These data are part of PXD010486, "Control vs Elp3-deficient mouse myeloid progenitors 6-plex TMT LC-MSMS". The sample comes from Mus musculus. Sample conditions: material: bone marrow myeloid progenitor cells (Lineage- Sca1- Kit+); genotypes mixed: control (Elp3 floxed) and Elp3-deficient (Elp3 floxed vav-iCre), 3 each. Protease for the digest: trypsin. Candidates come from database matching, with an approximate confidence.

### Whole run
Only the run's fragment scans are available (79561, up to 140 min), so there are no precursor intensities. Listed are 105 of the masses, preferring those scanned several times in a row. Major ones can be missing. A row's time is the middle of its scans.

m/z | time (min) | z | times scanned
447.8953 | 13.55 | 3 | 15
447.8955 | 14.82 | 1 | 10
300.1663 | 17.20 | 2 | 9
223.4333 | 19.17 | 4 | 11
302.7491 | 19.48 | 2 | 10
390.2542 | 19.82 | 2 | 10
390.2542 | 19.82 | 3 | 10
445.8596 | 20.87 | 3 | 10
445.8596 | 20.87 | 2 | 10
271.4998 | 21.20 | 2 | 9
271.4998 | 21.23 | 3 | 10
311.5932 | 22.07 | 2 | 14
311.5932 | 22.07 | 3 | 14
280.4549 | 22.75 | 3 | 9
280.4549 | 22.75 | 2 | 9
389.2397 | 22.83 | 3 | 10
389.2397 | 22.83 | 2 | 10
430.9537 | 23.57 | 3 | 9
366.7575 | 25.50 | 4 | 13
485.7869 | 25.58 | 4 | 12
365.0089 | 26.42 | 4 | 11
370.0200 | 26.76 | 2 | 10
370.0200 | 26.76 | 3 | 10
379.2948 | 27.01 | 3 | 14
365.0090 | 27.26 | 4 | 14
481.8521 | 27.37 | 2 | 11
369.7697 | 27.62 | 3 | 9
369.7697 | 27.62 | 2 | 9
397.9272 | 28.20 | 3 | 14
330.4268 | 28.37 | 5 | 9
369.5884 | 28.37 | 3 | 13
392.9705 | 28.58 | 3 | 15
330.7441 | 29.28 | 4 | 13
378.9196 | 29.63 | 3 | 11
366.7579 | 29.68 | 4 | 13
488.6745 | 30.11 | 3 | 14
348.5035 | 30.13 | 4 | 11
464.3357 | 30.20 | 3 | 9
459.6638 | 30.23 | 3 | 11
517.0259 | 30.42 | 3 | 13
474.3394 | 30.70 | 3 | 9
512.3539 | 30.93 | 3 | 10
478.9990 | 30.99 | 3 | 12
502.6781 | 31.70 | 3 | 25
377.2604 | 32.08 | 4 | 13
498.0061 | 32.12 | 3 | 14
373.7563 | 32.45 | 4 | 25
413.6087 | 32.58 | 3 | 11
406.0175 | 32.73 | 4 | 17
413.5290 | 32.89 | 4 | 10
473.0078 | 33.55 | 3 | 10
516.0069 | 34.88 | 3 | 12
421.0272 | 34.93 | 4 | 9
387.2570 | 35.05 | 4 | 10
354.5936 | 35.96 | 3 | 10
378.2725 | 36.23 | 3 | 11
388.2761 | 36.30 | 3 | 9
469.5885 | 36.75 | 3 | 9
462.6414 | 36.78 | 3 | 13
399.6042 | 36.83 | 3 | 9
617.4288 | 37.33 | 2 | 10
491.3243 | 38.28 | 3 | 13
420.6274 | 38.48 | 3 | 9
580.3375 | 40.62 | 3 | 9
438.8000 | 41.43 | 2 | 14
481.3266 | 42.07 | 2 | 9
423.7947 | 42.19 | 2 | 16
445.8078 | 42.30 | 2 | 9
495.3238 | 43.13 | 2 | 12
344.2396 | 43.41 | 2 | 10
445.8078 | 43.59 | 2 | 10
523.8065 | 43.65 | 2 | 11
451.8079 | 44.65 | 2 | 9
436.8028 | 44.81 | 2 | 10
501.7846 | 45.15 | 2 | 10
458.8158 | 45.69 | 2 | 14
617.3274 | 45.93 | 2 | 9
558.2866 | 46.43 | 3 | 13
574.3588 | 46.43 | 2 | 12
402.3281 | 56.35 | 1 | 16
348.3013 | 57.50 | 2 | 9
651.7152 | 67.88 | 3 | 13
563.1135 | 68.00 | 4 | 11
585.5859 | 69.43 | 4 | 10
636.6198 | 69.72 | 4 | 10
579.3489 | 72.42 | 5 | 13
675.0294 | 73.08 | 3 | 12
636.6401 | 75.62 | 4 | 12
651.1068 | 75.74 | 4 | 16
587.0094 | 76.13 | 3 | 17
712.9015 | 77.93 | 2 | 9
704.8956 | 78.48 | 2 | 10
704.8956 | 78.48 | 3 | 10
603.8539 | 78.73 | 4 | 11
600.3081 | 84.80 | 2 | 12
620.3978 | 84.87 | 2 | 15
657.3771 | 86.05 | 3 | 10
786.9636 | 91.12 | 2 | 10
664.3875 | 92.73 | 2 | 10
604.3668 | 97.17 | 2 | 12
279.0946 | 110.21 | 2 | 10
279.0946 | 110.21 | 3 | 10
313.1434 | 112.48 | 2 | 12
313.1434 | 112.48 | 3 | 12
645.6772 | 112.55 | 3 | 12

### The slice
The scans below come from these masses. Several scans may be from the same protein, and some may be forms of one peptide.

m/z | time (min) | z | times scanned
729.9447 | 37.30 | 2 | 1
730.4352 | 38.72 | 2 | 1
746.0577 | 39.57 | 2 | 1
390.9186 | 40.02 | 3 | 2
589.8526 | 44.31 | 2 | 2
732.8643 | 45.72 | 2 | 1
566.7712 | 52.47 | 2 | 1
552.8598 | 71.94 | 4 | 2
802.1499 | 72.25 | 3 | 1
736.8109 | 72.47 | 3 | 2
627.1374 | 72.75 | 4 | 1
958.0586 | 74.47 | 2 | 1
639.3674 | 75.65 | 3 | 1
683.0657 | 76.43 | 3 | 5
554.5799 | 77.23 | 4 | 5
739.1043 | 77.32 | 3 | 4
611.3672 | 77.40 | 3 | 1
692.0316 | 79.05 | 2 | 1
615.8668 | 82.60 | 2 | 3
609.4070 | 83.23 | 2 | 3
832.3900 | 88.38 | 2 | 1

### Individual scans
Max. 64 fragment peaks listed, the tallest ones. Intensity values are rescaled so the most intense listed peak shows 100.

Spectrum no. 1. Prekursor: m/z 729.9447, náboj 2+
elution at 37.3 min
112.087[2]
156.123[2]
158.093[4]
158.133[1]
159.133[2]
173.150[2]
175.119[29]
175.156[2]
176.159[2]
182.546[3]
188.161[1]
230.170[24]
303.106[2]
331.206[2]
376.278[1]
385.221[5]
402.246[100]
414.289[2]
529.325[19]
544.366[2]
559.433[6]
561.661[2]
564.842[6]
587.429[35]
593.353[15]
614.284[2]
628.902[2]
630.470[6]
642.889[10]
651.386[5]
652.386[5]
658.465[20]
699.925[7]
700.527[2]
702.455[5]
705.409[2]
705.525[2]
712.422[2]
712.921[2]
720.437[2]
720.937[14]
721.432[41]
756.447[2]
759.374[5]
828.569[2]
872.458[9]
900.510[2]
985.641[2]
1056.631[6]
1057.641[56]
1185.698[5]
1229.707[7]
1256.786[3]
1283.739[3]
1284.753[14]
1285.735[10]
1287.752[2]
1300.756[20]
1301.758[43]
Putative peptide: [TMT6plex]-K[TMT6plex]IQNDAGVR
P(correct): 99%
Could also be: none close
From: Far upstream element-binding protein 2 (Khsrp, Q3U0V1) (or a close relative)
Peak assignments:
112.087[2] [immonium R-NH3]
156.123[2] [?]
158.093[4] [y1-NH3]
158.133[1] [?]
159.133[2] [?]
173.150[2] [?]
175.119[29] [y1]
175.156[2] [?]
176.159[2] [?]
182.546[3] [?]
188.161[1] [?]
230.170[24] [intact tag]
303.106[2] [?]
331.206[2] [y3]
376.278[1] [?]
385.221[5] [y4-NH3]
402.246[100] [y4]
414.289[2] [?]
529.325[19] [b5++]
544.366[2] [?]
559.433[6] [a1]
561.661[2] [?]
564.842[6] [b6++]
587.429[35] [b1]
593.353[15] [b7++]
614.284[2] [y6-NH3]
628.902[2] [?]
630.470[6] [?]
642.889[10] [b8++]
651.386[5] [?]
652.386[5] [?]
658.465[20] [?]
699.925[7] [?]
700.527[2] [?]
702.455[5] [?]
705.409[2] [?]
705.525[2] [?]
712.422[2] [?]
712.921[2] [?]
720.437[2] [?]
720.937[14] [precursor-H2O++]
721.432[41] [precursor-NH3++]
756.447[2] [?]
759.374[5] [y7]
828.569[2] [b3]
872.458[9] [y8]
900.510[2] [?]
985.641[2] [?]
1056.631[6] [?]
1057.641[56] [b5]
1185.698[5] [b7]
1229.707[7] [?]
1256.786[3] [?]
1283.739[3] [?]
1284.753[14] [?]
1285.735[10] [?]
1287.752[2] [?]
1300.756[20] [?]
1301.758[43] [?]

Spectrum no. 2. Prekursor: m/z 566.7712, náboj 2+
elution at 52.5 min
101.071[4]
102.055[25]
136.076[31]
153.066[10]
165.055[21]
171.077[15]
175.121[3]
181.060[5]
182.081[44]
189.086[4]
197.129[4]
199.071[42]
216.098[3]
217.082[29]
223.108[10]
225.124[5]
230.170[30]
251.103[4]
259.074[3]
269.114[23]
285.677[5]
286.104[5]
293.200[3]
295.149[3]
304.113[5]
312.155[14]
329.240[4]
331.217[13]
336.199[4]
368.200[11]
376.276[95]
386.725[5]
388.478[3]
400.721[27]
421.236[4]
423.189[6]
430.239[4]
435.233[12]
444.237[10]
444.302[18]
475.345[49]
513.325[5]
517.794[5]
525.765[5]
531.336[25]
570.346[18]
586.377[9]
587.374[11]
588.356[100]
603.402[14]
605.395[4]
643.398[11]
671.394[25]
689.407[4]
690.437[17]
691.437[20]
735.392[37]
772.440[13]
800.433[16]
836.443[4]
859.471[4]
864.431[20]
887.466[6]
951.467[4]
Putative peptide: [TMT6plex]-TLSGM[Oxidation]ESY
P(correct): 99%
Could also be: none close
From: T-complex protein 1 subunit delta (Cct4, P80315)
Peak assignments:
101.071[4] [?]
102.055[25] [immonium E]
136.076[31] [immonium Y]
153.066[10] [?]
165.055[21] [?]
171.077[15] [?]
175.121[3] [?]
181.060[5] [?]
182.081[44] [y1]
189.086[4] [?]
197.129[4] [?]
199.071[42] [?]
216.098[3] [?]
217.082[29] [?]
223.108[10] [?]
225.124[5] [?]
230.170[30] [intact tag]
251.103[4] [y2-H2O]
259.074[3] [?]
269.114[23] [y2]
285.677[5] [?]
286.104[5] [?]
293.200[3] [?]
295.149[3] [?]
304.113[5] [?]
312.155[14] [?]
329.240[4] [?]
331.217[13] [b1]
336.199[4] [?]
368.200[11] [?]
376.276[95] [?]
386.725[5] [?]
388.478[3] [?]
400.721[27] [?]
421.236[4] [?]
423.189[6] [?]
430.239[4] [?]
435.233[12] [?]
444.237[10] [?]
444.302[18] [b2]
475.345[49] [?]
513.325[5] [b3-H2O]
517.794[5] [?]
525.765[5] [?]
531.336[25] [b3]
570.346[18] [b4-H2O]
586.377[9] [?]
587.374[11] [?]
588.356[100] [b4]
603.402[14] [?]
605.395[4] [?]
643.398[11] [?]
671.394[25] [b5-CH4SO]
689.407[4] [?]
690.437[17] [?]
691.437[20] [?]
735.392[37] [b5]
772.440[13] [?]
800.433[16] [b6-CH4SO]
836.443[4] [a6]
859.471[4] [?]
864.431[20] [b6]
887.466[6] [b7-CH4SO]
951.467[4] [b7]

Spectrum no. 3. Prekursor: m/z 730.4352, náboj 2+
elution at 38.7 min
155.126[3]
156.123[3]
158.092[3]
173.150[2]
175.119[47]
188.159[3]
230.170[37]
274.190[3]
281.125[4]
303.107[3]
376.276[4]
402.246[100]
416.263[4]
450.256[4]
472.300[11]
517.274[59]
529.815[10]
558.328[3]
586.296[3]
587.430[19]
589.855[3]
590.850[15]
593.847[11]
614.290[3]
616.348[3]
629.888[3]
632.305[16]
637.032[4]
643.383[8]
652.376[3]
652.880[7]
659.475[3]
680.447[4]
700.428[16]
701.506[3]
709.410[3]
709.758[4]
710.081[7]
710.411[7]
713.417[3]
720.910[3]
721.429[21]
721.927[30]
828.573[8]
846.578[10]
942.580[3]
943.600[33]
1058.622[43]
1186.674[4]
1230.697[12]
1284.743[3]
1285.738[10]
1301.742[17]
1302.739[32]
Against scan 1, this peptide measures about 0.98 Da heavier. Shared peaks include scan 1's b1, b3, y1 and y4. Shifted by that mass, divided by the ion's charge: that scan's b5 to 1058.622, b5++ to 529.815, b7 to 1186.674, b7++ to 593.847, b8++ to 643.383.
Putative peptide: [TMT6plex]-K[TMT6plex]IQN[Deamidated]DAGVR
P(correct): 99%
Could also be: none close
From: Far upstream element-binding protein 2 (Khsrp, Q3U0V1) (or a close relative)
Peak assignments:
155.126[3] [?]
156.123[3] [?]
158.092[3] [y1-NH3]
173.150[2] [?]
175.119[47] [y1]
188.159[3] [?]
230.170[37] [intact tag]
274.190[3] [y2]
281.125[4] [?]
303.107[3] [?]
376.276[4] [?]
402.246[100] [y4]
416.263[4] [?]
450.256[4] [?]
472.300[11] [b4++]
517.274[59] [y5]
529.815[10] [b5++]
558.328[3] [?]
586.296[3] [?]
587.430[19] [b1]
589.855[3] [?]
590.850[15] [?]
593.847[11] [b7++]
614.290[3] [y6-H2O]
616.348[3] [?]
629.888[3] [?]
632.305[16] [y6]
637.032[4] [?]
643.383[8] [b8++]
652.376[3] [?]
652.880[7] [?]
659.475[3] [?]
680.447[4] [?]
700.428[16] [?]
701.506[3] [?]
709.410[3] [?]
709.758[4] [?]
710.081[7] [?]
710.411[7] [?]
713.417[3] [?]
720.910[3] [?]
721.429[21] [precursor-H2O++]
721.927[30] [precursor-NH3++]
828.573[8] [b3]
846.578[10] [?]
942.580[3] [?]
943.600[33] [b4]
1058.622[43] [b5]
1186.674[4] [b7]
1230.697[12] [?]
1284.743[3] [?]
1285.738[10] [b8]
1301.742[17] [?]
1302.739[32] [?]

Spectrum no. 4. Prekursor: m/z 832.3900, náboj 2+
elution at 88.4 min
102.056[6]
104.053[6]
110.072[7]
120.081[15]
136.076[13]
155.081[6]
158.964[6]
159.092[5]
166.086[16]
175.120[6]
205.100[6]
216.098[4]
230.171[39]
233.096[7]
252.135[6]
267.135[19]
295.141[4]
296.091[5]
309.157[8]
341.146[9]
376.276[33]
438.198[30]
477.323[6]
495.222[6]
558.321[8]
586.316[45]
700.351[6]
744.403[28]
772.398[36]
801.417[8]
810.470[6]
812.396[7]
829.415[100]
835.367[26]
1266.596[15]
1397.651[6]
Putative peptide: [TMT6plex]-GQGNWGPPGGEMTF
P(correct): 90%
Could also be: none close
From: Far upstream element-binding protein 2 (Khsrp, Q3U0V1)
Peak assignments:
102.056[6] [immonium E]
104.053[6] [immonium M]
110.072[7] [?]
120.081[15] [immonium F]
136.076[13] [?]
155.081[6] [int. GP]
158.964[6] [?]
159.092[5] [immonium W]
166.086[16] [y1]
175.120[6] [?]
205.100[6] [int. MT-CO]
216.098[4] [?]
230.171[39] [intact tag]
233.096[7] [int. MT]
252.135[6] [int. GPP]
267.135[19] [y2]
295.141[4] [?]
296.091[5] [?]
309.157[8] [int. GPPG]
341.146[9] [int. PGGE]
376.276[33] [?]
438.198[30] [int. PPGGE]
477.323[6] [?]
495.222[6] [?]
558.321[8] [a4]
586.316[45] [b4]
700.351[6] [?]
744.403[28] [a5]
772.398[36] [b5]
801.417[8] [a6]
810.470[6] [?]
812.396[7] [b6-NH3]
829.415[100] [b6]
835.367[26] [y8]
1266.596[15] [?]
1397.651[6] [b12]

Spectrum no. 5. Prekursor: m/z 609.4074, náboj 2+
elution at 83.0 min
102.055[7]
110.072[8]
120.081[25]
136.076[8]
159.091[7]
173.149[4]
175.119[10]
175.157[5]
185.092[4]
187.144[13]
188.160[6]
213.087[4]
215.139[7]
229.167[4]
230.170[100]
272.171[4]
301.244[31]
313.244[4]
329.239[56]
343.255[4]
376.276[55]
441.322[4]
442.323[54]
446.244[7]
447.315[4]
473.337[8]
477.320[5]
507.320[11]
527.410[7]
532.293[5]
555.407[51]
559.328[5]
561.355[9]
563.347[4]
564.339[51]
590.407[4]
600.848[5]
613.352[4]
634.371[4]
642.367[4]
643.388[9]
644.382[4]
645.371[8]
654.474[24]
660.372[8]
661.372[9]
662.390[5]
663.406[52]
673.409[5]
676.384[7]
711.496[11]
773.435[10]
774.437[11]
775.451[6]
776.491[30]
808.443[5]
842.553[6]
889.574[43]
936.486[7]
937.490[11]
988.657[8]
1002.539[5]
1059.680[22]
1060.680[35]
Putative peptide: [TMT6plex]-VLIVGMK[TMT6plex]
P(correct): 99%
Could also be: none close
From: SUMO-activating enzyme subunit 1 (Sae1, Q9R1T2)
Peak assignments:
102.055[7] [?]
110.072[8] [?]
120.081[25] [?]
136.076[8] [?]
159.091[7] [?]
173.149[4] [?]
175.119[10] [?]
175.157[5] [?]
185.092[4] [?]
187.144[13] [?]
188.160[6] [?]
213.087[4] [?]
215.139[7] [?]
229.167[4] [?]
230.170[100] [intact tag]
272.171[4] [?]
301.244[31] [a1]
313.244[4] [?]
329.239[56] [b1]
343.255[4] [?]
376.276[55] [y1]
441.322[4] [?]
442.323[54] [b2]
446.244[7] [?]
447.315[4] [?]
473.337[8] [?]
477.320[5] [?]
507.320[11] [y2]
527.410[7] [a3]
532.293[5] [?]
555.407[51] [b3]
559.328[5] [?]
561.355[9] [?]
563.347[4] [?]
564.339[51] [y3]
590.407[4] [?]
600.848[5] [?]
613.352[4] [?]
634.371[4] [?]
642.367[4] [?]
643.388[9] [?]
644.382[4] [?]
645.371[8] [?]
654.474[24] [b4]
660.372[8] [?]
661.372[9] [?]
662.390[5] [?]
663.406[52] [y4]
673.409[5] [?]
676.384[7] [?]
711.496[11] [b5]
773.435[10] [?]
774.437[11] [?]
775.451[6] [?]
776.491[30] [y5]
808.443[5] [?]
842.553[6] [?]
889.574[43] [y6]
936.486[7] [?]
937.490[11] [?]
988.657[8] [?]
1002.539[5] [?]
1059.680[22] [?]
1060.680[35] [?]

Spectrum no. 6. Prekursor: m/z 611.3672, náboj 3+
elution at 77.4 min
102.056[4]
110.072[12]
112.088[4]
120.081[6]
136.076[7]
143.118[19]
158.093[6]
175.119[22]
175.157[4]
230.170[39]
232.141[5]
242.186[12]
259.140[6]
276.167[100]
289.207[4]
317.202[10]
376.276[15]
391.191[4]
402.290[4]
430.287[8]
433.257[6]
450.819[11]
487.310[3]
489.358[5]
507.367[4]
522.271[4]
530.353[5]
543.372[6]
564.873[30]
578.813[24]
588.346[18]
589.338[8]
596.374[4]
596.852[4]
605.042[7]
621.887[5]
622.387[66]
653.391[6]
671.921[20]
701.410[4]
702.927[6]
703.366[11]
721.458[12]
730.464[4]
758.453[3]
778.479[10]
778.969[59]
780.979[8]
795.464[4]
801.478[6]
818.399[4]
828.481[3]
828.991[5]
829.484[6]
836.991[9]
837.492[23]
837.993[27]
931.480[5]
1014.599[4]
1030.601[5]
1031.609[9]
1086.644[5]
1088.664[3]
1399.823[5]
Putative peptide: [TMT6plex]-SILK[TMT6plex]IDDVVN[Deamidated]TR
P(correct): 75%
Could also be: [TMT6plex]-SILK[TMT6plex]IDDVVNTR as its M+1 isotope (20%)
A deamidated peptide is hard to tell from a heavier isotope of the unmodified one.
From: T-complex protein 1 subunit delta (Cct4, P80315)
Peak assignments, taking the likeliest candidate:
102.056[4] [?]
110.072[12] [?]
112.088[4] [immonium R-NH3]
120.081[6] [?]
136.076[7] [?]
143.118[19] [?]
158.093[6] [y1-NH3]
175.119[22] [y1]
175.157[4] [?]
230.170[39] [intact tag]
232.141[5] [?]
242.186[12] [?]
259.140[6] [y2-NH3]
276.167[100] [y2]
289.207[4] [a1]
317.202[10] [b1]
376.276[15] [?]
391.191[4] [y3]
402.290[4] [a2]
430.287[8] [b2]
433.257[6] [?]
450.819[11] [b4++]
487.310[3] [?]
489.358[5] [?]
507.367[4] [b5++]
522.271[4] [?]
530.353[5] [?]
543.372[6] [b3]
564.873[30] [b6++]
578.813[24] [?]
588.346[18] [?]
589.338[8] [y5]
596.374[4] [?]
596.852[4] [?]
605.042[7] [?]
621.887[5] [?]
622.387[66] [b7++]
653.391[6] [?]
671.921[20] [b8++]
701.410[4] [?]
702.927[6] [?]
703.366[11] [?]
721.458[12] [b9++]
730.464[4] [?]
758.453[3] [y11++]
778.479[10] [?]
778.969[59] [b10++]
780.979[8] [?]
795.464[4] [?]
801.478[6] [?]
818.399[4] [?]
828.481[3] [?]
828.991[5] [?]
829.484[6] [b11++]
836.991[9] [?]
837.492[23] [?]
837.993[27] [?]
931.480[5] [?]
1014.599[4] [?]
1030.601[5] [?]
1031.609[9] [?]
1086.644[5] [?]
1088.664[3] [?]
1399.823[5] [?]

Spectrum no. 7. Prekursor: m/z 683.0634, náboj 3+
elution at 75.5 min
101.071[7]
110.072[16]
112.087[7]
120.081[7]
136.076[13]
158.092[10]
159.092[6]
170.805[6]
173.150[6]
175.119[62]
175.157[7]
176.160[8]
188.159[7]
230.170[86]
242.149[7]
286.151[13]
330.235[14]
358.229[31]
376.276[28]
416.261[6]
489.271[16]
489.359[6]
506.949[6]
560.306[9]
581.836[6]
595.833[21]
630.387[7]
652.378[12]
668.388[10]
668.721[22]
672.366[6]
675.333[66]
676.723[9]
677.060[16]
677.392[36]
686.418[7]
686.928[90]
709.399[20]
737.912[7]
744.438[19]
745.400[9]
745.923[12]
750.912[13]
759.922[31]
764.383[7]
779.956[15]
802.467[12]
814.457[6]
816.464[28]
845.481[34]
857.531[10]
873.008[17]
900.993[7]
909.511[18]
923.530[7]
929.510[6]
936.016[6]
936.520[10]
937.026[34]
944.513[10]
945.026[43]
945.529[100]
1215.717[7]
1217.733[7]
Putative peptide: [TMT6plex]-QMADTGK[TMT6plex]LNTLLQR
P(correct): 99%
Could also be: none close
From: Heterogeneous nuclear ribonucleoprotein U (Hnrnpu, Q8VEK3)
Peak assignments:
101.071[7] [immonium Q]
110.072[16] [?]
112.087[7] [immonium R-NH3]
120.081[7] [?]
136.076[13] [?]
158.092[10] [y1-NH3]
159.092[6] [?]
170.805[6] [?]
173.150[6] [?]
175.119[62] [y1]
175.157[7] [?]
176.160[8] [?]
188.159[7] [?]
230.170[86] [intact tag]
242.149[7] [int. LQ]
286.151[13] [y2-NH3]
330.235[14] [a1]
358.229[31] [b1]
376.276[28] [?]
416.261[6] [y3]
489.271[16] [b2]
489.359[6] [?]
506.949[6] [?]
560.306[9] [b3]
581.836[6] [?]
595.833[21] [b7++]
630.387[7] [y5]
652.378[12] [b8++]
668.388[10] [?]
668.721[22] [?]
672.366[6] [?]
675.333[66] [b4]
676.723[9] [?]
677.060[16] [precursor-H2O+++]
677.392[36] [precursor-NH3+++]
686.418[7] [?]
686.928[90] [y10++]
709.399[20] [b9++]
737.912[7] [?]
744.438[19] [y6]
745.400[9] [?]
745.923[12] [?]
750.912[13] [b10-H2O++]
759.922[31] [b10++]
764.383[7] [?]
779.956[15] [y12++]
802.467[12] [?]
814.457[6] [?]
816.464[28] [b11++]
845.481[34] [y13++]
857.531[10] [y7]
873.008[17] [b12++]
900.993[7] [?]
909.511[18] [?]
923.530[7] [?]
929.510[6] [?]
936.016[6] [?]
936.520[10] [?]
937.026[34] [b13++]
944.513[10] [?]
945.026[43] [?]
945.529[100] [?]
1215.717[7] [?]
1217.733[7] [?]

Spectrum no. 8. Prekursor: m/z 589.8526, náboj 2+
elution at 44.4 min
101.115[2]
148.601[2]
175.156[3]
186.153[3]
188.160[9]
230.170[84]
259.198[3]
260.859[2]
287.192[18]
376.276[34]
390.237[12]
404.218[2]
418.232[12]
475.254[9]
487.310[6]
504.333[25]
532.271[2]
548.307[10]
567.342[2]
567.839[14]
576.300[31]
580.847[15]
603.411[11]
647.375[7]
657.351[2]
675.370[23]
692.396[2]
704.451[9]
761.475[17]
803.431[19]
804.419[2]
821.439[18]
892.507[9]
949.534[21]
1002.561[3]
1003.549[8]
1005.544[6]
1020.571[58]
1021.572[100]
Putative peptide: [TMT6plex]-GMGTVQK[TMT6plex]
P(correct): 99%
Could also be: none close
From: Large ribosomal subunit protein eL21 (Rpl21, O09167)
Peak assignments:
101.115[2] [?]
148.601[2] [?]
175.156[3] [?]
186.153[3] [?]
188.160[9] [?]
230.170[84] [intact tag]
259.198[3] [a1]
260.859[2] [?]
287.192[18] [b1]
376.276[34] [y1]
390.237[12] [a2]
404.218[2] [?]
418.232[12] [b2]
475.254[9] [b3]
487.310[6] [y2-NH3]
504.333[25] [y2]
532.271[2] [?]
548.307[10] [a4]
567.342[2] [?]
567.839[14] [?]
576.300[31] [b4]
580.847[15] [precursor-H2O++]
603.411[11] [y3]
647.375[7] [a5]
657.351[2] [b5-H2O]
675.370[23] [b5]
692.396[2] [?]
704.451[9] [y4]
761.475[17] [y5]
803.431[19] [b6]
804.419[2] [?]
821.439[18] [?]
892.507[9] [y6]
949.534[21] [?]
1002.561[3] [?]
1003.549[8] [?]
1005.544[6] [?]
1020.571[58] [?]
1021.572[100] [?]

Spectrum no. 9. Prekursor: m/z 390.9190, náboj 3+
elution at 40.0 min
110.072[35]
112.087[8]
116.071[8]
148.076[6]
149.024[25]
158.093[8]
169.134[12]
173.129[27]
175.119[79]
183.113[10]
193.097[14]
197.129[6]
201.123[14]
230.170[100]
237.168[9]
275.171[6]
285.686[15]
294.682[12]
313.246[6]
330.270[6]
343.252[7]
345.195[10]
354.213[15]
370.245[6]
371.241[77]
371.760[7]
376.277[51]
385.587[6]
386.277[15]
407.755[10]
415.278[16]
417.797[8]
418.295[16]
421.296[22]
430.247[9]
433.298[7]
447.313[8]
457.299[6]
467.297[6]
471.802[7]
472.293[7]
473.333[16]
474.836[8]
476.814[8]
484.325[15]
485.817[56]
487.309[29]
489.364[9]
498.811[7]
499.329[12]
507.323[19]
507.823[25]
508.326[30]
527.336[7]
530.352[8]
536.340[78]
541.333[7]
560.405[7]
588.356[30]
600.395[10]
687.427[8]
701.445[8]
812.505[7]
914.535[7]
Putative peptide: VTEK[TMT6plex]IPVR
P(correct): 99%
Could also be: none close
From: Heterogeneous nuclear ribonucleoprotein U (Hnrnpu, Q8VEK3)
Peak assignments:
110.072[35] [?]
112.087[8] [immonium R-NH3]
116.071[8] [?]
148.076[6] [?]
149.024[25] [?]
158.093[8] [y1-NH3]
169.134[12] [?]
173.129[27] [a2]
175.119[79] [y1]
183.113[10] [b2-H2O]
193.097[14] [?]
197.129[6] [?]
201.123[14] [b2]
230.170[100] [intact tag]
237.168[9] [?]
275.171[6] [?]
285.686[15] [?]
294.682[12] [?]
313.246[6] [?]
330.270[6] [?]
343.252[7] [?]
345.195[10] [?]
354.213[15] [y3-NH3]
370.245[6] [?]
371.241[77] [y3]
371.760[7] [?]
376.277[51] [?]
385.587[6] [?]
386.277[15] [?]
407.755[10] [?]
415.278[16] [?]
417.797[8] [?]
418.295[16] [?]
421.296[22] [y5++]
430.247[9] [?]
433.298[7] [?]
447.313[8] [?]
457.299[6] [?]
467.297[6] [y4-NH3]
471.802[7] [?]
472.293[7] [?]
473.333[16] [?]
474.836[8] [?]
476.814[8] [y6-H2O++]
484.325[15] [y4]
485.817[56] [y6++]
487.309[29] [?]
489.364[9] [?]
498.811[7] [?]
499.329[12] [?]
507.323[19] [?]
507.823[25] [?]
508.326[30] [?]
527.336[7] [y7-H2O++]
530.352[8] [?]
536.340[78] [y7++]
541.333[7] [?]
560.405[7] [?]
588.356[30] [int. TEK[TMT6plex]]
600.395[10] [int. EK[TMT6plex]I]
687.427[8] [b4]
701.445[8] [int. TEK[TMT6plex]I]
812.505[7] [?]
914.535[7] [?]

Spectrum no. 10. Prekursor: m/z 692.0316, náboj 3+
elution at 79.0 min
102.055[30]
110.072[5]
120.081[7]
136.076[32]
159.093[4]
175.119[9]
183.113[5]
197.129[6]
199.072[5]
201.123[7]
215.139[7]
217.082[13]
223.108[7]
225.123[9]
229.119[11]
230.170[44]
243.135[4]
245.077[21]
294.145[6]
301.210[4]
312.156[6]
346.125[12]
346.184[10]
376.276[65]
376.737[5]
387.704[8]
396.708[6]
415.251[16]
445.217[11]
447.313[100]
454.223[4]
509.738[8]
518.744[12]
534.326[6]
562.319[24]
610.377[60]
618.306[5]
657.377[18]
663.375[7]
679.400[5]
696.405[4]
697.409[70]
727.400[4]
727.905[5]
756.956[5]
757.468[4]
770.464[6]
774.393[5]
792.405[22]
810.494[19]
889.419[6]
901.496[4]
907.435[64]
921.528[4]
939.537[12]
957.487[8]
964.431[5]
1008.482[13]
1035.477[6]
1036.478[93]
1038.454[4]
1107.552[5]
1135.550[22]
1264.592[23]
Putative peptide: [TMT6plex]-ANFETDEVELSYAK[TMT6plex]
P(correct): 99%
Could also be: none close
From: Heterogeneous nuclear ribonucleoprotein U (Hnrnpu, Q8VEK3)
Peak assignments:
102.055[30] [immonium E]
110.072[5] [?]
120.081[7] [immonium F]
136.076[32] [immonium Y]
159.093[4] [?]
175.119[9] [?]
183.113[5] [int. LS-H2O]
197.129[6] [?]
199.072[5] [int. TD-H2O]
201.123[7] [int. LS]
215.139[7] [int. EL-CO]
217.082[13] [int. TD]
223.108[7] [?]
225.123[9] [int. EL-H2O]
229.119[11] [int. EV]
230.170[44] [intact tag]
243.135[4] [int. EL]
245.077[21] [int. DE]
294.145[6] [?]
301.210[4] [b1]
312.156[6] [?]
346.125[12] [int. ETD]
346.184[10] [?]
376.276[65] [y1]
376.737[5] [?]
387.704[8] [?]
396.708[6] [?]
415.251[16] [b2]
445.217[11] [?]
447.313[100] [y2]
454.223[4] [?]
509.738[8] [?]
518.744[12] [?]
534.326[6] [a3]
562.319[24] [b3]
610.377[60] [y3]
618.306[5] [?]
657.377[18] [?]
663.375[7] [?]
679.400[5] [y4-H2O]
696.405[4] [?]
697.409[70] [y4]
727.400[4] [?]
727.905[5] [?]
756.956[5] [?]
757.468[4] [?]
770.464[6] [?]
774.393[5] [b5-H2O]
792.405[22] [b5]
810.494[19] [y5]
889.419[6] [b6-H2O]
901.496[4] [?]
907.435[64] [b6]
921.528[4] [y6-H2O]
939.537[12] [y6]
957.487[8] [?]
964.431[5] [?]
1008.482[13] [a7]
1035.477[6] [?]
1036.478[93] [b7]
1038.454[4] [?]
1107.552[5] [a8]
1135.550[22] [b8]
1264.592[23] [b9]

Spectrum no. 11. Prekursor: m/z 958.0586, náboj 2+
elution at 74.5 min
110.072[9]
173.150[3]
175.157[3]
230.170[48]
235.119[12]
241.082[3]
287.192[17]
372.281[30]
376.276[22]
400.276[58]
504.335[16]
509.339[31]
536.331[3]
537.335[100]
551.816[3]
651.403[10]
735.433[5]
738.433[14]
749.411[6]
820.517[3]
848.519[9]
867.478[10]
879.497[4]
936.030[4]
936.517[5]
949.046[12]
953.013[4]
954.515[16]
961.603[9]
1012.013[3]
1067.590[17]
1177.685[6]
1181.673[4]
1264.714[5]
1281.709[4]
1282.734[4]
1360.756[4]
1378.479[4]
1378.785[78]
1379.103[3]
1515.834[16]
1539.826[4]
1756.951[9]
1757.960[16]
Putative peptide: [TMT6plex]-GIHPTIISESFQK[TMT6plex]
P(correct): 99%
Could also be: none close
From: T-complex protein 1 subunit delta (Cct4, P80315)
Peak assignments:
110.072[9] [immonium H]
173.150[3] [?]
175.157[3] [?]
230.170[48] [intact tag]
235.119[12] [int. HP]
241.082[3] [?]
287.192[17] [b1]
372.281[30] [a2]
376.276[22] [y1]
400.276[58] [b2]
504.335[16] [y2]
509.339[31] [a3]
536.331[3] [?]
537.335[100] [b3]
551.816[3] [?]
651.403[10] [y3]
735.433[5] [b5]
738.433[14] [y4]
749.411[6] [y11-H2O++]
820.517[3] [?]
848.519[9] [b6]
867.478[10] [y5]
879.497[4] [?]
936.030[4] [?]
936.517[5] [?]
949.046[12] [precursor-H2O++]
953.013[4] [?]
954.515[16] [y6]
961.603[9] [b7]
1012.013[3] [?]
1067.590[17] [y7]
1177.685[6] [b9]
1181.673[4] [?]
1264.714[5] [b10]
1281.709[4] [y9]
1282.734[4] [?]
1360.756[4] [y10-H2O]
1378.479[4] [?]
1378.785[78] [y10]
1379.103[3] [?]
1515.834[16] [y11]
1539.826[4] [b12]
1756.951[9] [?]
1757.960[16] [?]

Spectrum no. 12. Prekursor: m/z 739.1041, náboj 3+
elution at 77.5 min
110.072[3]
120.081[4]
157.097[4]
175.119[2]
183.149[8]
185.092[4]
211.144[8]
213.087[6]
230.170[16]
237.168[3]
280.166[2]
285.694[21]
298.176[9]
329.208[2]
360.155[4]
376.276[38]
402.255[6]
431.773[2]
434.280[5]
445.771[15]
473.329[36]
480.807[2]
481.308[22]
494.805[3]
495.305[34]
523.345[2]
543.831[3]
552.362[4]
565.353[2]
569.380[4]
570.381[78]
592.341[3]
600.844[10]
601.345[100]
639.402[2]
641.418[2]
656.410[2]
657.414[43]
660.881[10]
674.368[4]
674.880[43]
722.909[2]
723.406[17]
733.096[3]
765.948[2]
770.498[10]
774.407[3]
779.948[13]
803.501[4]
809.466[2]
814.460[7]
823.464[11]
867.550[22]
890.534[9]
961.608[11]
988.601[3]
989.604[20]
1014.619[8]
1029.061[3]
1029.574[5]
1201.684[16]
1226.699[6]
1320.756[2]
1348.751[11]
Putative peptide: [TMT6plex]-SK[TMT6plex]ESVPDFPLSPPK[TMT6plex]
P(correct): 99%
Could also be: none close
From: Stathmin (Stmn1, P54227)
Peak assignments:
110.072[3] [?]
120.081[4] [immonium F]
157.097[4] [int. SP-CO]
175.119[2] [?]
183.149[8] [int. PL-CO]
185.092[4] [int. SP]
211.144[8] [int. PL]
213.087[6] [int. PD]
230.170[16] [intact tag]
237.168[3] [y2++]
280.166[2] [int. PLS-H2O]
285.694[21] [y3++]
298.176[9] [int. PLS]
329.208[2] [y4++]
360.155[4] [int. PDF]
376.276[38] [y1]
402.255[6] [b3++]
431.773[2] [?]
434.280[5] [y6++]
445.771[15] [b4++]
473.329[36] [y2]
480.807[2] [?]
481.308[22] [?]
494.805[3] [?]
495.305[34] [b5++]
523.345[2] [?]
543.831[3] [b6++]
552.362[4] [?]
565.353[2] [?]
569.380[4] [?]
570.381[78] [y3]
592.341[3] [b7-H2O++]
600.844[10] [?]
601.345[100] [b7++]
639.402[2] [y4-H2O]
641.418[2] [?]
656.410[2] [?]
657.414[43] [y4]
660.881[10] [?]
674.368[4] [?]
674.880[43] [b8++]
722.909[2] [?]
723.406[17] [b9++]
733.096[3] [precursor-H2O+++]
765.948[2] [?]
770.498[10] [y5]
774.407[3] [?]
779.948[13] [b10++]
803.501[4] [b3]
809.466[2] [?]
814.460[7] [b11-H2O++]
823.464[11] [b11++]
867.550[22] [y6]
890.534[9] [b4]
961.608[11] [a5]
988.601[3] [?]
989.604[20] [b5]
1014.619[8] [y7]
1029.061[3] [?]
1029.574[5] [?]
1201.684[16] [b7]
1226.699[6] [y9]
1320.756[2] [a8]
1348.751[11] [b8]

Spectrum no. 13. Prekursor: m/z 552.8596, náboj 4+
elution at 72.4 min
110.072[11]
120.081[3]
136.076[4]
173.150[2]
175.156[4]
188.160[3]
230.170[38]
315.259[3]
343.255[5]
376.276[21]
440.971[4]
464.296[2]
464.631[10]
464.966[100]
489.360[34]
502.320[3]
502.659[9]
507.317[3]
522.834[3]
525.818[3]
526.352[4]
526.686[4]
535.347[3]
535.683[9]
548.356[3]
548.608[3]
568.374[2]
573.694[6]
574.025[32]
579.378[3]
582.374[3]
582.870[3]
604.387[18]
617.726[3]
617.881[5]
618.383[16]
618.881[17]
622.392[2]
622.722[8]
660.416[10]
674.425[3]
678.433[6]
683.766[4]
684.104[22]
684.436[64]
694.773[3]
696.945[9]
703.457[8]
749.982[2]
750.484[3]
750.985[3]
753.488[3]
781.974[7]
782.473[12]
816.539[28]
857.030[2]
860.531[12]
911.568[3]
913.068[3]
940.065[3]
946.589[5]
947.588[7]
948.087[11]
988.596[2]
Putative peptide: [TMT6plex]-IYK[TMT6plex]K[TMT6plex]GDIVDIK[TMT6plex]
P(correct): 99%
Could also be: none close
From: Large ribosomal subunit protein eL21 (Rpl21, O09167)
Peak assignments:
110.072[11] [?]
120.081[3] [?]
136.076[4] [immonium Y]
173.150[2] [?]
175.156[4] [?]
188.160[3] [?]
230.170[38] [intact tag]
315.259[3] [a1]
343.255[5] [b1]
376.276[21] [y1]
440.971[4] [?]
464.296[2] [?]
464.631[10] [?]
464.966[100] [b6+++]
489.360[34] [y2]
502.320[3] [?]
502.659[9] [b7+++]
507.317[3] [?]
522.834[3] [?]
525.818[3] [?]
526.352[4] [?]
526.686[4] [?]
535.347[3] [?]
535.683[9] [b8+++]
548.356[3] [precursor-H2O++++]
548.608[3] [precursor-NH3++++]
568.374[2] [y9+++]
573.694[6] [?]
574.025[32] [b9+++]
579.378[3] [?]
582.374[3] [?]
582.870[3] [?]
604.387[18] [y3]
617.726[3] [?]
617.881[5] [?]
618.383[16] [?]
618.881[17] [?]
622.392[2] [?]
622.722[8] [y10+++]
660.416[10] [?]
674.425[3] [?]
678.433[6] [?]
683.766[4] [?]
684.104[22] [?]
684.436[64] [?]
694.773[3] [?]
696.945[9] [b6++]
703.457[8] [y4]
749.982[2] [?]
750.484[3] [?]
750.985[3] [?]
753.488[3] [b7++]
781.974[7] [?]
782.473[12] [?]
816.539[28] [y5]
857.030[2] [?]
860.531[12] [b9++]
911.568[3] [?]
913.068[3] [?]
940.065[3] [?]
946.589[5] [?]
947.588[7] [?]
948.087[11] [?]
988.596[2] [y7]

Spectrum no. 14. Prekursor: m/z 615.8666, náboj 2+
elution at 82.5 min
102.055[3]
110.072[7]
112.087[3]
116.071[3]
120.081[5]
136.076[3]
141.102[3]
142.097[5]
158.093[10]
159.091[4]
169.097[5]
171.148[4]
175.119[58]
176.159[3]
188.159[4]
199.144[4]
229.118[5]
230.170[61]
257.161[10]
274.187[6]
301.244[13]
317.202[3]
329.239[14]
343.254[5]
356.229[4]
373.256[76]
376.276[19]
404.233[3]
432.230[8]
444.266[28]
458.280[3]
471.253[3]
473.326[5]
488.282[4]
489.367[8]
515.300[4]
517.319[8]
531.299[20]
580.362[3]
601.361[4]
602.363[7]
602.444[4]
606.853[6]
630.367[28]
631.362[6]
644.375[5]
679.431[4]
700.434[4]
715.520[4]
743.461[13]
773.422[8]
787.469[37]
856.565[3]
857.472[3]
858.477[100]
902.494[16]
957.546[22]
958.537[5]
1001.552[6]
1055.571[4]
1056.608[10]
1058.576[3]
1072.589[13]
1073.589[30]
Putative peptide: [TMT6plex]-VDSVLDVVR
P(correct): 99%
Could also be: none close
From: Tubulin beta-4B chain (Tubb4b, P68372) (or a close relative)
Peak assignments:
102.055[3] [?]
110.072[7] [?]
112.087[3] [immonium R-NH3]
116.071[3] [?]
120.081[5] [?]
136.076[3] [?]
141.102[3] [?]
142.097[5] [?]
158.093[10] [y1-NH3]
159.091[4] [?]
169.097[5] [?]
171.148[4] [int. VV-CO]
175.119[58] [y1]
176.159[3] [?]
188.159[4] [?]
199.144[4] [int. VV]
229.118[5] [int. LD]
230.170[61] [intact tag]
257.161[10] [y2-NH3]
274.187[6] [y2]
301.244[13] [a1]
317.202[3] [?]
329.239[14] [b1]
343.254[5] [?]
356.229[4] [y3-NH3]
373.256[76] [y3]
376.276[19] [?]
404.233[3] [?]
432.230[8] [?]
444.266[28] [b2]
458.280[3] [?]
471.253[3] [y4-NH3]
473.326[5] [?]
488.282[4] [y4]
489.367[8] [?]
515.300[4] [?]
517.319[8] [?]
531.299[20] [b3]
580.362[3] [?]
601.361[4] [y5]
602.363[7] [?]
602.444[4] [?]
606.853[6] [?]
630.367[28] [b4]
631.362[6] [?]
644.375[5] [?]
679.431[4] [?]
700.434[4] [y6]
715.520[4] [?]
743.461[13] [?]
773.422[8] [?]
787.469[37] [y7]
856.565[3] [?]
857.472[3] [?]
858.477[100] [b6]
902.494[16] [y8]
957.546[22] [b7]
958.537[5] [?]
1001.552[6] [?]
1055.571[4] [?]
1056.608[10] [b8]
1058.576[3] [?]
1072.589[13] [?]
1073.589[30] [?]

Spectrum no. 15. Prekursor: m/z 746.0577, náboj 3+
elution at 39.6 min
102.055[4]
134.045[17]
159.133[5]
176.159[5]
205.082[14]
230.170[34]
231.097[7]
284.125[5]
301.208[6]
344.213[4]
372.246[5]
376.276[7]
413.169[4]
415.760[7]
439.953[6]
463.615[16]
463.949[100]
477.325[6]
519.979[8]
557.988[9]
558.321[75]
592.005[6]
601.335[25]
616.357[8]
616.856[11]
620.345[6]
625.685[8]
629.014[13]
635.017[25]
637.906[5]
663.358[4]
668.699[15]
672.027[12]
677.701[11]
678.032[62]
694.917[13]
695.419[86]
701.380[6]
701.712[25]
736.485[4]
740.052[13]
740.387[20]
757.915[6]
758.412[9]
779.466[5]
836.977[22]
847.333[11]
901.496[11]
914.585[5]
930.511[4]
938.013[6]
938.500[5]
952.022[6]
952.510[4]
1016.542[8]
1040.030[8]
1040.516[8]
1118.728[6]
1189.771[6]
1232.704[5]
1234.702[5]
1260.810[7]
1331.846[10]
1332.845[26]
Putative peptide: [TMT6plex]-NK[TMT6plex]ESK[TMT6plex]DPADETEAD
P(correct): 99%
Could also be: none close
From: Stathmin (Stmn1, P54227)
Peak assignments:
102.055[4] [immonium E]
134.045[17] [y1]
159.133[5] [?]
176.159[5] [?]
205.082[14] [y2]
230.170[34] [intact tag]
231.097[7] [?]
284.125[5] [int. DPA]
301.208[6] [?]
344.213[4] [b1]
372.246[5] [?]
376.276[7] [?]
413.169[4] [int. PADE]
415.760[7] [b3++]
439.953[6] [?]
463.615[16] [?]
463.949[100] [?]
477.325[6] [?]
519.979[8] [?]
557.988[9] [?]
558.321[75] [?]
592.005[6] [?]
601.335[25] [?]
616.357[8] [?]
616.856[11] [?]
620.345[6] [?]
625.685[8] [?]
629.014[13] [?]
635.017[25] [?]
637.906[5] [b5++]
663.358[4] [?]
668.699[15] [?]
672.027[12] [?]
677.701[11] [?]
678.032[62] [?]
694.917[13] [?]
695.419[86] [b6++]
701.380[6] [?]
701.712[25] [?]
736.485[4] [?]
740.052[13] [precursor-H2O+++]
740.387[20] [precursor-NH3+++]
757.915[6] [?]
758.412[9] [?]
779.466[5] [b8++]
836.977[22] [b9++]
847.333[11] [y8]
901.496[11] [b10++]
914.585[5] [?]
930.511[4] [?]
938.013[6] [?]
938.500[5] [?]
952.022[6] [b11++]
952.510[4] [?]
1016.542[8] [b12++]
1040.030[8] [?]
1040.516[8] [?]
1118.728[6] [?]
1189.771[6] [?]
1232.704[5] [?]
1234.702[5] [?]
1260.810[7] [?]
1331.846[10] [?]
1332.845[26] [?]

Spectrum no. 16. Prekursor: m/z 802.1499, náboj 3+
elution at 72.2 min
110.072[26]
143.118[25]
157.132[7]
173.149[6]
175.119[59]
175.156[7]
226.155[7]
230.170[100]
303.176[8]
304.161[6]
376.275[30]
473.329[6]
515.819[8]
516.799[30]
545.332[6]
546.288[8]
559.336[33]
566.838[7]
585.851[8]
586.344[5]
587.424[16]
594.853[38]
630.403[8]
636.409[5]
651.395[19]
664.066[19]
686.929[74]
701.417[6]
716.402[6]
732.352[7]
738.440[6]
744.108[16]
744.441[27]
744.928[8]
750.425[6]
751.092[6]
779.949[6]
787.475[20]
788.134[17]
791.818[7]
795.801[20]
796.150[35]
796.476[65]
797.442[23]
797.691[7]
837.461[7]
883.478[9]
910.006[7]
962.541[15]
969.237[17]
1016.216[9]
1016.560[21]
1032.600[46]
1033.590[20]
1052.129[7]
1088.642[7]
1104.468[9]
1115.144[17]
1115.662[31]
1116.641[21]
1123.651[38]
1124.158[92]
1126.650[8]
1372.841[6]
Compared with scan 7, this peptide measures about 357.26 Da heavier. Shared peaks include scan 7's y1, y6, y10++ and y12++. Moved by the same mass, divided by the ion's charge: scan 7's b4 to 1032.600 (b5 here), b13++ to 1115.662 (b14++ here).
Putative peptide: [TMT6plex]-K[TMT6plex]QMADTGK[TMT6plex]LNTLLQR
P(correct): 99%
Could also be: none close
From: Heterogeneous nuclear ribonucleoprotein U (Hnrnpu, Q8VEK3)
Peak assignments:
110.072[26] [?]
143.118[25] [?]
157.132[7] [?]
173.149[6] [?]
175.119[59] [y1]
175.156[7] [?]
226.155[7] [?]
230.170[100] [intact tag]
303.176[8] [y2]
304.161[6] [?]
376.275[30] [?]
473.329[6] [?]
515.819[8] [?]
516.799[30] [b5++]
545.332[6] [?]
546.288[8] [?]
559.336[33] [?]
566.838[7] [?]
585.851[8] [?]
586.344[5] [?]
587.424[16] [b1]
594.853[38] [?]
630.403[8] [y5]
636.409[5] [y9++]
651.395[19] [?]
664.066[19] [?]
686.929[74] [y10++]
701.417[6] [?]
716.402[6] [?]
732.352[7] [?]
738.440[6] [?]
744.108[16] [?]
744.441[27] [y6]
744.928[8] [?]
750.425[6] [?]
751.092[6] [?]
779.949[6] [y12++]
787.475[20] [?]
788.134[17] [?]
791.818[7] [?]
795.801[20] [?]
796.150[35] [precursor-H2O+++]
796.476[65] [precursor-NH3+++]
797.442[23] [?]
797.691[7] [?]
837.461[7] [?]
883.478[9] [?]
910.006[7] [?]
962.541[15] [?]
969.237[17] [?]
1016.216[9] [?]
1016.560[21] [?]
1032.600[46] [b5]
1033.590[20] [?]
1052.129[7] [?]
1088.642[7] [?]
1104.468[9] [?]
1115.144[17] [?]
1115.662[31] [b14++]
1116.641[21] [?]
1123.651[38] [?]
1124.158[92] [?]
1126.650[8] [?]
1372.841[6] [y10]

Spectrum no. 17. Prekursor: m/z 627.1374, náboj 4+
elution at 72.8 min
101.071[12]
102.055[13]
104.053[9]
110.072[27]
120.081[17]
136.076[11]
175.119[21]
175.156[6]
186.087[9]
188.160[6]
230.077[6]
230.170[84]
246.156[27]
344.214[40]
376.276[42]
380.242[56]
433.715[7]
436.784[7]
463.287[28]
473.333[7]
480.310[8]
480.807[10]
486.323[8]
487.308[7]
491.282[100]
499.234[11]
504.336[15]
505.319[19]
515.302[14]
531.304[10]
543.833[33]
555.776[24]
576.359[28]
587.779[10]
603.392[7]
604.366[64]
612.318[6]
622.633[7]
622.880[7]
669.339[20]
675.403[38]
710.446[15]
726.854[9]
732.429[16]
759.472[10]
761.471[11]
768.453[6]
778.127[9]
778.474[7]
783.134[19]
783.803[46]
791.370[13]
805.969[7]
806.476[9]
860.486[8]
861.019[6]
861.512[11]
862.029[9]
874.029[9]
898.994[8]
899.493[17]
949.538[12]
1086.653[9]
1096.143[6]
Against scan 8, the neutral mass is about 1326.83 Da heavier. Shared peaks include scan 8's y1, y2 and y5.
Putative peptide: [TMT6plex]-K[TMT6plex]GDIVDIK[TMT6plex]GMGTVQK[TMT6plex]
P(correct): 99%
Could also be: none close
From: Large ribosomal subunit protein eL21 (Rpl21, O09167)
Peak assignments:
101.071[12] [immonium Q]
102.055[13] [?]
104.053[9] [immonium M]
110.072[27] [?]
120.081[17] [?]
136.076[11] [?]
175.119[21] [?]
175.156[6] [?]
186.087[9] [?]
188.160[6] [?]
230.077[6] [?]
230.170[84] [intact tag]
246.156[27] [?]
344.214[40] [y4-NH3++]
376.276[42] [y1]
380.242[56] [b3++]
433.715[7] [?]
436.784[7] [b4++]
463.287[28] [?]
473.333[7] [?]
480.310[8] [?]
480.807[10] [?]
486.323[8] [b5++]
487.308[7] [y2-NH3]
491.282[100] [?]
499.234[11] [?]
504.336[15] [y2]
505.319[19] [?]
515.302[14] [?]
531.304[10] [?]
543.833[33] [b6++]
555.776[24] [?]
576.359[28] [?]
587.779[10] [?]
603.392[7] [y3]
604.366[64] [?]
612.318[6] [?]
622.633[7] [precursor-H2O++++]
622.880[7] [precursor-NH3++++]
669.339[20] [?]
675.403[38] [?]
710.446[15] [y9++]
726.854[9] [?]
732.429[16] [?]
759.472[10] [b3]
761.471[11] [y5]
768.453[6] [?]
778.127[9] [?]
778.474[7] [?]
783.134[19] [?]
783.803[46] [?]
791.370[13] [?]
805.969[7] [?]
806.476[9] [?]
860.486[8] [?]
861.019[6] [?]
861.512[11] [?]
862.029[9] [?]
874.029[9] [y12++]
898.994[8] [?]
899.493[17] [?]
949.538[12] [y7]
1086.653[9] [b6]
1096.143[6] [?]

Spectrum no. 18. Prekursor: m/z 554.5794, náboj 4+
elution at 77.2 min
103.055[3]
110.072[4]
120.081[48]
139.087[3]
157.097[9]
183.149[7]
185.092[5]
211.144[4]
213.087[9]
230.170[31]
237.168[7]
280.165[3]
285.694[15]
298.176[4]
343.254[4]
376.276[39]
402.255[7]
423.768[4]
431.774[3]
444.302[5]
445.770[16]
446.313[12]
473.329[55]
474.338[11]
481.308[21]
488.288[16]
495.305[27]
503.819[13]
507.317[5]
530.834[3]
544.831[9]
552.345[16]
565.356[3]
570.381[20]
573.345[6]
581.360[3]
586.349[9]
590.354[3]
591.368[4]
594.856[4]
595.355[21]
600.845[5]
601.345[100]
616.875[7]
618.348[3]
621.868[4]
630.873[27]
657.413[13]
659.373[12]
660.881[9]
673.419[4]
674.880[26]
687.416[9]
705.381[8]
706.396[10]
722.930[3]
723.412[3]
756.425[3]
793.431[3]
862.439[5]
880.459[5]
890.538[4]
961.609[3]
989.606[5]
The same neutral mass as scan 12, at another charge and at about the same time. The peaks in common include scan 12's b8++, b9++, y1, y2, y2++, y3, y3++ and y4.
Putative peptide: [TMT6plex]-SK[TMT6plex]ESVPDFPLSPPK[TMT6plex]
P(correct): 99%
Could also be: none close
From: Stathmin (Stmn1, P54227)
Peak assignments:
103.055[3] [?]
110.072[4] [?]
120.081[48] [immonium F]
139.087[3] [?]
157.097[9] [int. SP-CO]
183.149[7] [int. PL-CO]
185.092[5] [int. SP]
211.144[4] [int. PL]
213.087[9] [int. PD]
230.170[31] [intact tag]
237.168[7] [y2++]
280.165[3] [int. PLS-H2O]
285.694[15] [y3++]
298.176[4] [int. PLS]
343.254[4] [?]
376.276[39] [y1]
402.255[7] [b3++]
423.768[4] [?]
431.774[3] [?]
444.302[5] [?]
445.770[16] [b4++]
446.313[12] [?]
473.329[55] [y2]
474.338[11] [?]
481.308[21] [?]
488.288[16] [?]
495.305[27] [b5++]
503.819[13] [?]
507.317[5] [?]
530.834[3] [?]
544.831[9] [?]
552.345[16] [?]
565.356[3] [?]
570.381[20] [y3]
573.345[6] [?]
581.360[3] [?]
586.349[9] [?]
590.354[3] [?]
591.368[4] [?]
594.856[4] [?]
595.355[21] [?]
600.845[5] [?]
601.345[100] [b7++]
616.875[7] [?]
618.348[3] [?]
621.868[4] [?]
630.873[27] [?]
657.413[13] [y4]
659.373[12] [?]
660.881[9] [?]
673.419[4] [?]
674.880[26] [b8++]
687.416[9] [?]
705.381[8] [?]
706.396[10] [?]
722.930[3] [?]
723.412[3] [b9++]
756.425[3] [?]
793.431[3] [?]
862.439[5] [?]
880.459[5] [?]
890.538[4] [b4]
961.609[3] [a5]
989.606[5] [b5]

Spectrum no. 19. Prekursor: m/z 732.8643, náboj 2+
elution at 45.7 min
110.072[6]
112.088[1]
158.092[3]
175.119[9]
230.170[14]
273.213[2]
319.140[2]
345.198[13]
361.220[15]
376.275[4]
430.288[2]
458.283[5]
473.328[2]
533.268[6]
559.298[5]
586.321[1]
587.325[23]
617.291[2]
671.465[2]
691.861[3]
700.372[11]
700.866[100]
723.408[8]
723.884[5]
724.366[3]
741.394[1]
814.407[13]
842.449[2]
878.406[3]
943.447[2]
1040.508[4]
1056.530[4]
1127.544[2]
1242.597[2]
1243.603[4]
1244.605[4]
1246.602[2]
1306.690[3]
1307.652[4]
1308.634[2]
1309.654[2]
Putative peptide: [TMT6plex]-DLEPGTM[Oxidation]DSVR
P(correct): 80%
Could also be: [TMT6plex]-DLEP[Oxidation]GTMDSVR (15%)
Too few site-determining ions to place the modification firmly.
From: Tubulin beta-4B chain (Tubb4b, P68372) (or a close relative)
Peak assignments, taking the likeliest candidate:
110.072[6] [?]
112.088[1] [immonium R-NH3]
158.092[3] [y1-NH3]
175.119[9] [y1]
230.170[14] [intact tag]
273.213[2] [?]
319.140[2] [?]
345.198[13] [b1]
361.220[15] [y3]
376.275[4] [?]
430.288[2] [a2]
458.283[5] [b2]
473.328[2] [?]
533.268[6] [?]
559.298[5] [?]
586.321[1] [?]
587.325[23] [b3]
617.291[2] [?]
671.465[2] [?]
691.861[3] [?]
700.372[11] [?]
700.866[100] [precursor-CH4SO++]
723.408[8] [?]
723.884[5] [?]
724.366[3] [?]
741.394[1] [b5]
814.407[13] [y8-CH4SO]
842.449[2] [b6]
878.406[3] [y8]
943.447[2] [y9-CH4SO]
1040.508[4] [b8-CH4SO]
1056.530[4] [y10-CH4SO]
1127.544[2] [b9-CH4SO]
1242.597[2] [?]
1243.603[4] [?]
1244.605[4] [?]
1246.602[2] [?]
1306.690[3] [?]
1307.652[4] [?]
1308.634[2] [?]
1309.654[2] [?]

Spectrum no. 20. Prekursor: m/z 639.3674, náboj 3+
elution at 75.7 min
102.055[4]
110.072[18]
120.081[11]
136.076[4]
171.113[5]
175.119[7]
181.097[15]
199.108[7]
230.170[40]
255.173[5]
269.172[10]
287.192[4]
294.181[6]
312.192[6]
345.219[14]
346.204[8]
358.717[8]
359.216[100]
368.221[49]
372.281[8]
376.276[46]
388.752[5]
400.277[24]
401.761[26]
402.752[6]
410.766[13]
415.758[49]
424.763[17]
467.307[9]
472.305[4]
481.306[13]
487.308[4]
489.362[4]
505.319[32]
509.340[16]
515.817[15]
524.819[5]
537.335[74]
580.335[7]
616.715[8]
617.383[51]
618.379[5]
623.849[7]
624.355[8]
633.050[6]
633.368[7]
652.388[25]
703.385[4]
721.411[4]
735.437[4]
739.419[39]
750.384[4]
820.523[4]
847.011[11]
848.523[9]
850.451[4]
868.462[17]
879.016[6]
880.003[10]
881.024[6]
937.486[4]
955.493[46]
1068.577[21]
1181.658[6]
Compared with scan 11, the neutral mass is about 0.98 Da heavier. Shared peaks include scan 11's b1, b2, b3, b5, b6 and y1. Shifted by that mass: scan 11's y2 to 505.319, y3 to 652.388, y4 to 739.419, y5 to 868.462, y6 to 955.493.
Putative peptide: [TMT6plex]-GIHPTIISESFQ[Deamidated]K[TMT6plex]
P(correct): 99%
Could also be: none close
From: T-complex protein 1 subunit delta (Cct4, P80315)
Peak assignments:
102.055[4] [immonium E]
110.072[18] [immonium H]
120.081[11] [immonium F]
136.076[4] [?]
171.113[5] [int. PT-CO]
175.119[7] [?]
181.097[15] [int. PT-H2O]
199.108[7] [int. PT]
230.170[40] [intact tag]
255.173[5] [?]
269.172[10] [b3++]
287.192[4] [b1]
294.181[6] [int. PTI-H2O]
312.192[6] [int. PTI]
345.219[14] [?]
346.204[8] [?]
358.717[8] [?]
359.216[100] [b5-H2O++]
368.221[49] [b5++]
372.281[8] [a2]
376.276[46] [y1]
388.752[5] [?]
400.277[24] [b2]
401.761[26] [?]
402.752[6] [?]
410.766[13] [?]
415.758[49] [b6-H2O++]
424.763[17] [b6++]
467.307[9] [?]
472.305[4] [b7-H2O++]
481.306[13] [b7++]
487.308[4] [y2-H2O]
489.362[4] [?]
505.319[32] [y2]
509.340[16] [a3]
515.817[15] [b8-H2O++]
524.819[5] [b8++]
537.335[74] [b3]
580.335[7] [b9-H2O++]
616.715[8] [?]
617.383[51] [?]
618.379[5] [?]
623.849[7] [b10-H2O++]
624.355[8] [b10-H2O++ 13C]
633.050[6] [?]
633.368[7] [precursor-H2O+++]
652.388[25] [y3]
703.385[4] [?]
721.411[4] [y4-H2O]
735.437[4] [b5]
739.419[39] [y4]
750.384[4] [?]
820.523[4] [a6]
847.011[11] [?]
848.523[9] [b6]
850.451[4] [y5-H2O]
868.462[17] [y5]
879.016[6] [?]
880.003[10] [?]
881.024[6] [?]
937.486[4] [y6-H2O]
955.493[46] [y6]
1068.577[21] [y7]
1181.658[6] [y8]

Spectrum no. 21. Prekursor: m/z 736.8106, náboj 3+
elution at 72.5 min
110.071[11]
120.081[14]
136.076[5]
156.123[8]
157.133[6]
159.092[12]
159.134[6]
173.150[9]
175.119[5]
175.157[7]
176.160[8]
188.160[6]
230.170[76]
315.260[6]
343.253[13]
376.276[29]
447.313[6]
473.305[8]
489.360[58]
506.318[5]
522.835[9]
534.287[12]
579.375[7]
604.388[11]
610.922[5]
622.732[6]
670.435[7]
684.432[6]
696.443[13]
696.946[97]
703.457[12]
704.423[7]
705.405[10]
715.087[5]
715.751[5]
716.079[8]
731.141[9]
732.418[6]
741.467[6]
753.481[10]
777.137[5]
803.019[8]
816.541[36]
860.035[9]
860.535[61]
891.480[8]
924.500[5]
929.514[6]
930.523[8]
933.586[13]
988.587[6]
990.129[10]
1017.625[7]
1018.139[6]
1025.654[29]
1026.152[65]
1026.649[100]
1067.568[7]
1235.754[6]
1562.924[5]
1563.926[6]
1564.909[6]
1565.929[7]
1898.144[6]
The same neutral mass as scan 13, in a different charge state and at about the same time. The peaks in common include that scan's b9++, y1, y2, y3, y4, y5, y7 and y10+++.
Putative peptide: [TMT6plex]-IYK[TMT6plex]K[TMT6plex]GDIVDIK[TMT6plex]
P(correct): 99%
Could also be: none close
From: Large ribosomal subunit protein eL21 (Rpl21, O09167)
Peak assignments:
110.071[11] [?]
120.081[14] [?]
136.076[5] [immonium Y]
156.123[8] [?]
157.133[6] [?]
159.092[12] [?]
159.134[6] [?]
173.150[9] [?]
175.119[5] [?]
175.157[7] [?]
176.160[8] [?]
188.160[6] [?]
230.170[76] [intact tag]
315.260[6] [a1]
343.253[13] [b1]
376.276[29] [y1]
447.313[6] [?]
473.305[8] [?]
489.360[58] [y2]
506.318[5] [b2]
522.835[9] [?]
534.287[12] [?]
579.375[7] [?]
604.388[11] [y3]
610.922[5] [b4++]
622.732[6] [y10+++]
670.435[7] [?]
684.432[6] [?]
696.443[13] [?]
696.946[97] [b6++]
703.457[12] [y4]
704.423[7] [?]
705.405[10] [?]
715.087[5] [?]
715.751[5] [?]
716.079[8] [?]
731.141[9] [precursor-NH3+++]
732.418[6] [?]
741.467[6] [?]
753.481[10] [b7++]
777.137[5] [?]
803.019[8] [b8++]
816.541[36] [y5]
860.035[9] [?]
860.535[61] [b9++]
891.480[8] [?]
924.500[5] [?]
929.514[6] [?]
930.523[8] [?]
933.586[13] [y10++]
988.587[6] [y7]
990.129[10] [?]
1017.625[7] [?]
1018.139[6] [?]
1025.654[29] [?]
1026.152[65] [?]
1026.649[100] [?]
1067.568[7] [?]
1235.754[6] [?]
1562.924[5] [?]
1563.926[6] [?]
1564.909[6] [?]
1565.929[7] [?]
1898.144[6] [?]

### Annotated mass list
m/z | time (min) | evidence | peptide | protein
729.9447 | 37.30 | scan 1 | [TMT6plex]-K[TMT6plex]IQNDAGVR | Khsrp (or a close relative)
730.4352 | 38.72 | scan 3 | [TMT6plex]-K[TMT6plex]IQN[Deamidated]DAGVR | Khsrp (or a close relative)
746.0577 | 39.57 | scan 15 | [TMT6plex]-NK[TMT6plex]ESK[TMT6plex]DPADETEAD | Stmn1
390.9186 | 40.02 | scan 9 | VTEK[TMT6plex]IPVR | Hnrnpu
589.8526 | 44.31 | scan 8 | [TMT6plex]-GMGTVQK[TMT6plex] | Rpl21
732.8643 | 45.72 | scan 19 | [TMT6plex]-DLEPGTM[Oxidation]DSVR (site uncertain) | Tubb4b (or a close relative)
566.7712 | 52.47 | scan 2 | [TMT6plex]-TLSGM[Oxidation]ESY | Cct4
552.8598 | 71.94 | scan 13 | [TMT6plex]-IYK[TMT6plex]K[TMT6plex]GDIVDIK[TMT6plex] | Rpl21
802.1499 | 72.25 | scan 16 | [TMT6plex]-K[TMT6plex]QMADTGK[TMT6plex]LNTLLQR | Hnrnpu
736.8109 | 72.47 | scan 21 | [TMT6plex]-IYK[TMT6plex]K[TMT6plex]GDIVDIK[TMT6plex] | Rpl21
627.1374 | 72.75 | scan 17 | [TMT6plex]-K[TMT6plex]GDIVDIK[TMT6plex]GMGTVQK[TMT6plex] | Rpl21
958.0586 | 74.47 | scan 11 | [TMT6plex]-GIHPTIISESFQK[TMT6plex] | Cct4
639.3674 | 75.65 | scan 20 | [TMT6plex]-GIHPTIISESFQ[Deamidated]K[TMT6plex] | Cct4
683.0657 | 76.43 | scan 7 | [TMT6plex]-QMADTGK[TMT6plex]LNTLLQR | Hnrnpu
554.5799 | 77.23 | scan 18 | [TMT6plex]-SK[TMT6plex]ESVPDFPLSPPK[TMT6plex] | Stmn1
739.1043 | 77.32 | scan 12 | [TMT6plex]-SK[TMT6plex]ESVPDFPLSPPK[TMT6plex] | Stmn1
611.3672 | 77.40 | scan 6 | [TMT6plex]-SILK[TMT6plex]IDDVVN[Deamidated]TR (uncertain) | Cct4
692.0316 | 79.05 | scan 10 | [TMT6plex]-ANFETDEVELSYAK[TMT6plex] | Hnrnpu
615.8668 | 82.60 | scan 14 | [TMT6plex]-VDSVLDVVR | Tubb4b (or a close relative)
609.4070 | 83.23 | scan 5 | [TMT6plex]-VLIVGMK[TMT6plex] | Sae1
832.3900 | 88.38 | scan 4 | [TMT6plex]-GQGNWGPPGGEMTF | Khsrp

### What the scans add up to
- Scans 1, 3 and 4: 2 peptides of Far upstream element-binding protein 2 (Khsrp, Q3U0V1). These scans cover residues 348-356 and 417-430 of its 748 residues. 1 of the peptides could also come from a close relative.
- Scans 2, 6, 11 and 20: 3 peptides of T-complex protein 1 subunit delta (Cct4, P80315). These scans cover residues 127-139, 442-449 and 528-539 of its 539 residues.
- Scans 7, 9, 10 and 16: 4 peptides of Heterogeneous nuclear ribonucleoprotein U (Hnrnpu, Q8VEK3). These scans cover residues 316-323, 386-399 and 520-534 of its 800 residues.
- Scans 8, 13, 17 and 21: 3 peptides of Large ribosomal subunit protein eL21 (Rpl21, O09167). These scans cover residues 33-50 of its 160 residues.
- Scans 12, 15 and 18: 2 peptides of Stathmin (Stmn1, P54227). These scans cover residues 28-41 and 136-149 of its 149 residues.
- Scans 14 and 19: 2 peptides of Tubulin beta-4B chain (Tubb4b, P68372). These scans cover residues 67-77 and 113-121 of its 445 residues. Each could also come from a close relative.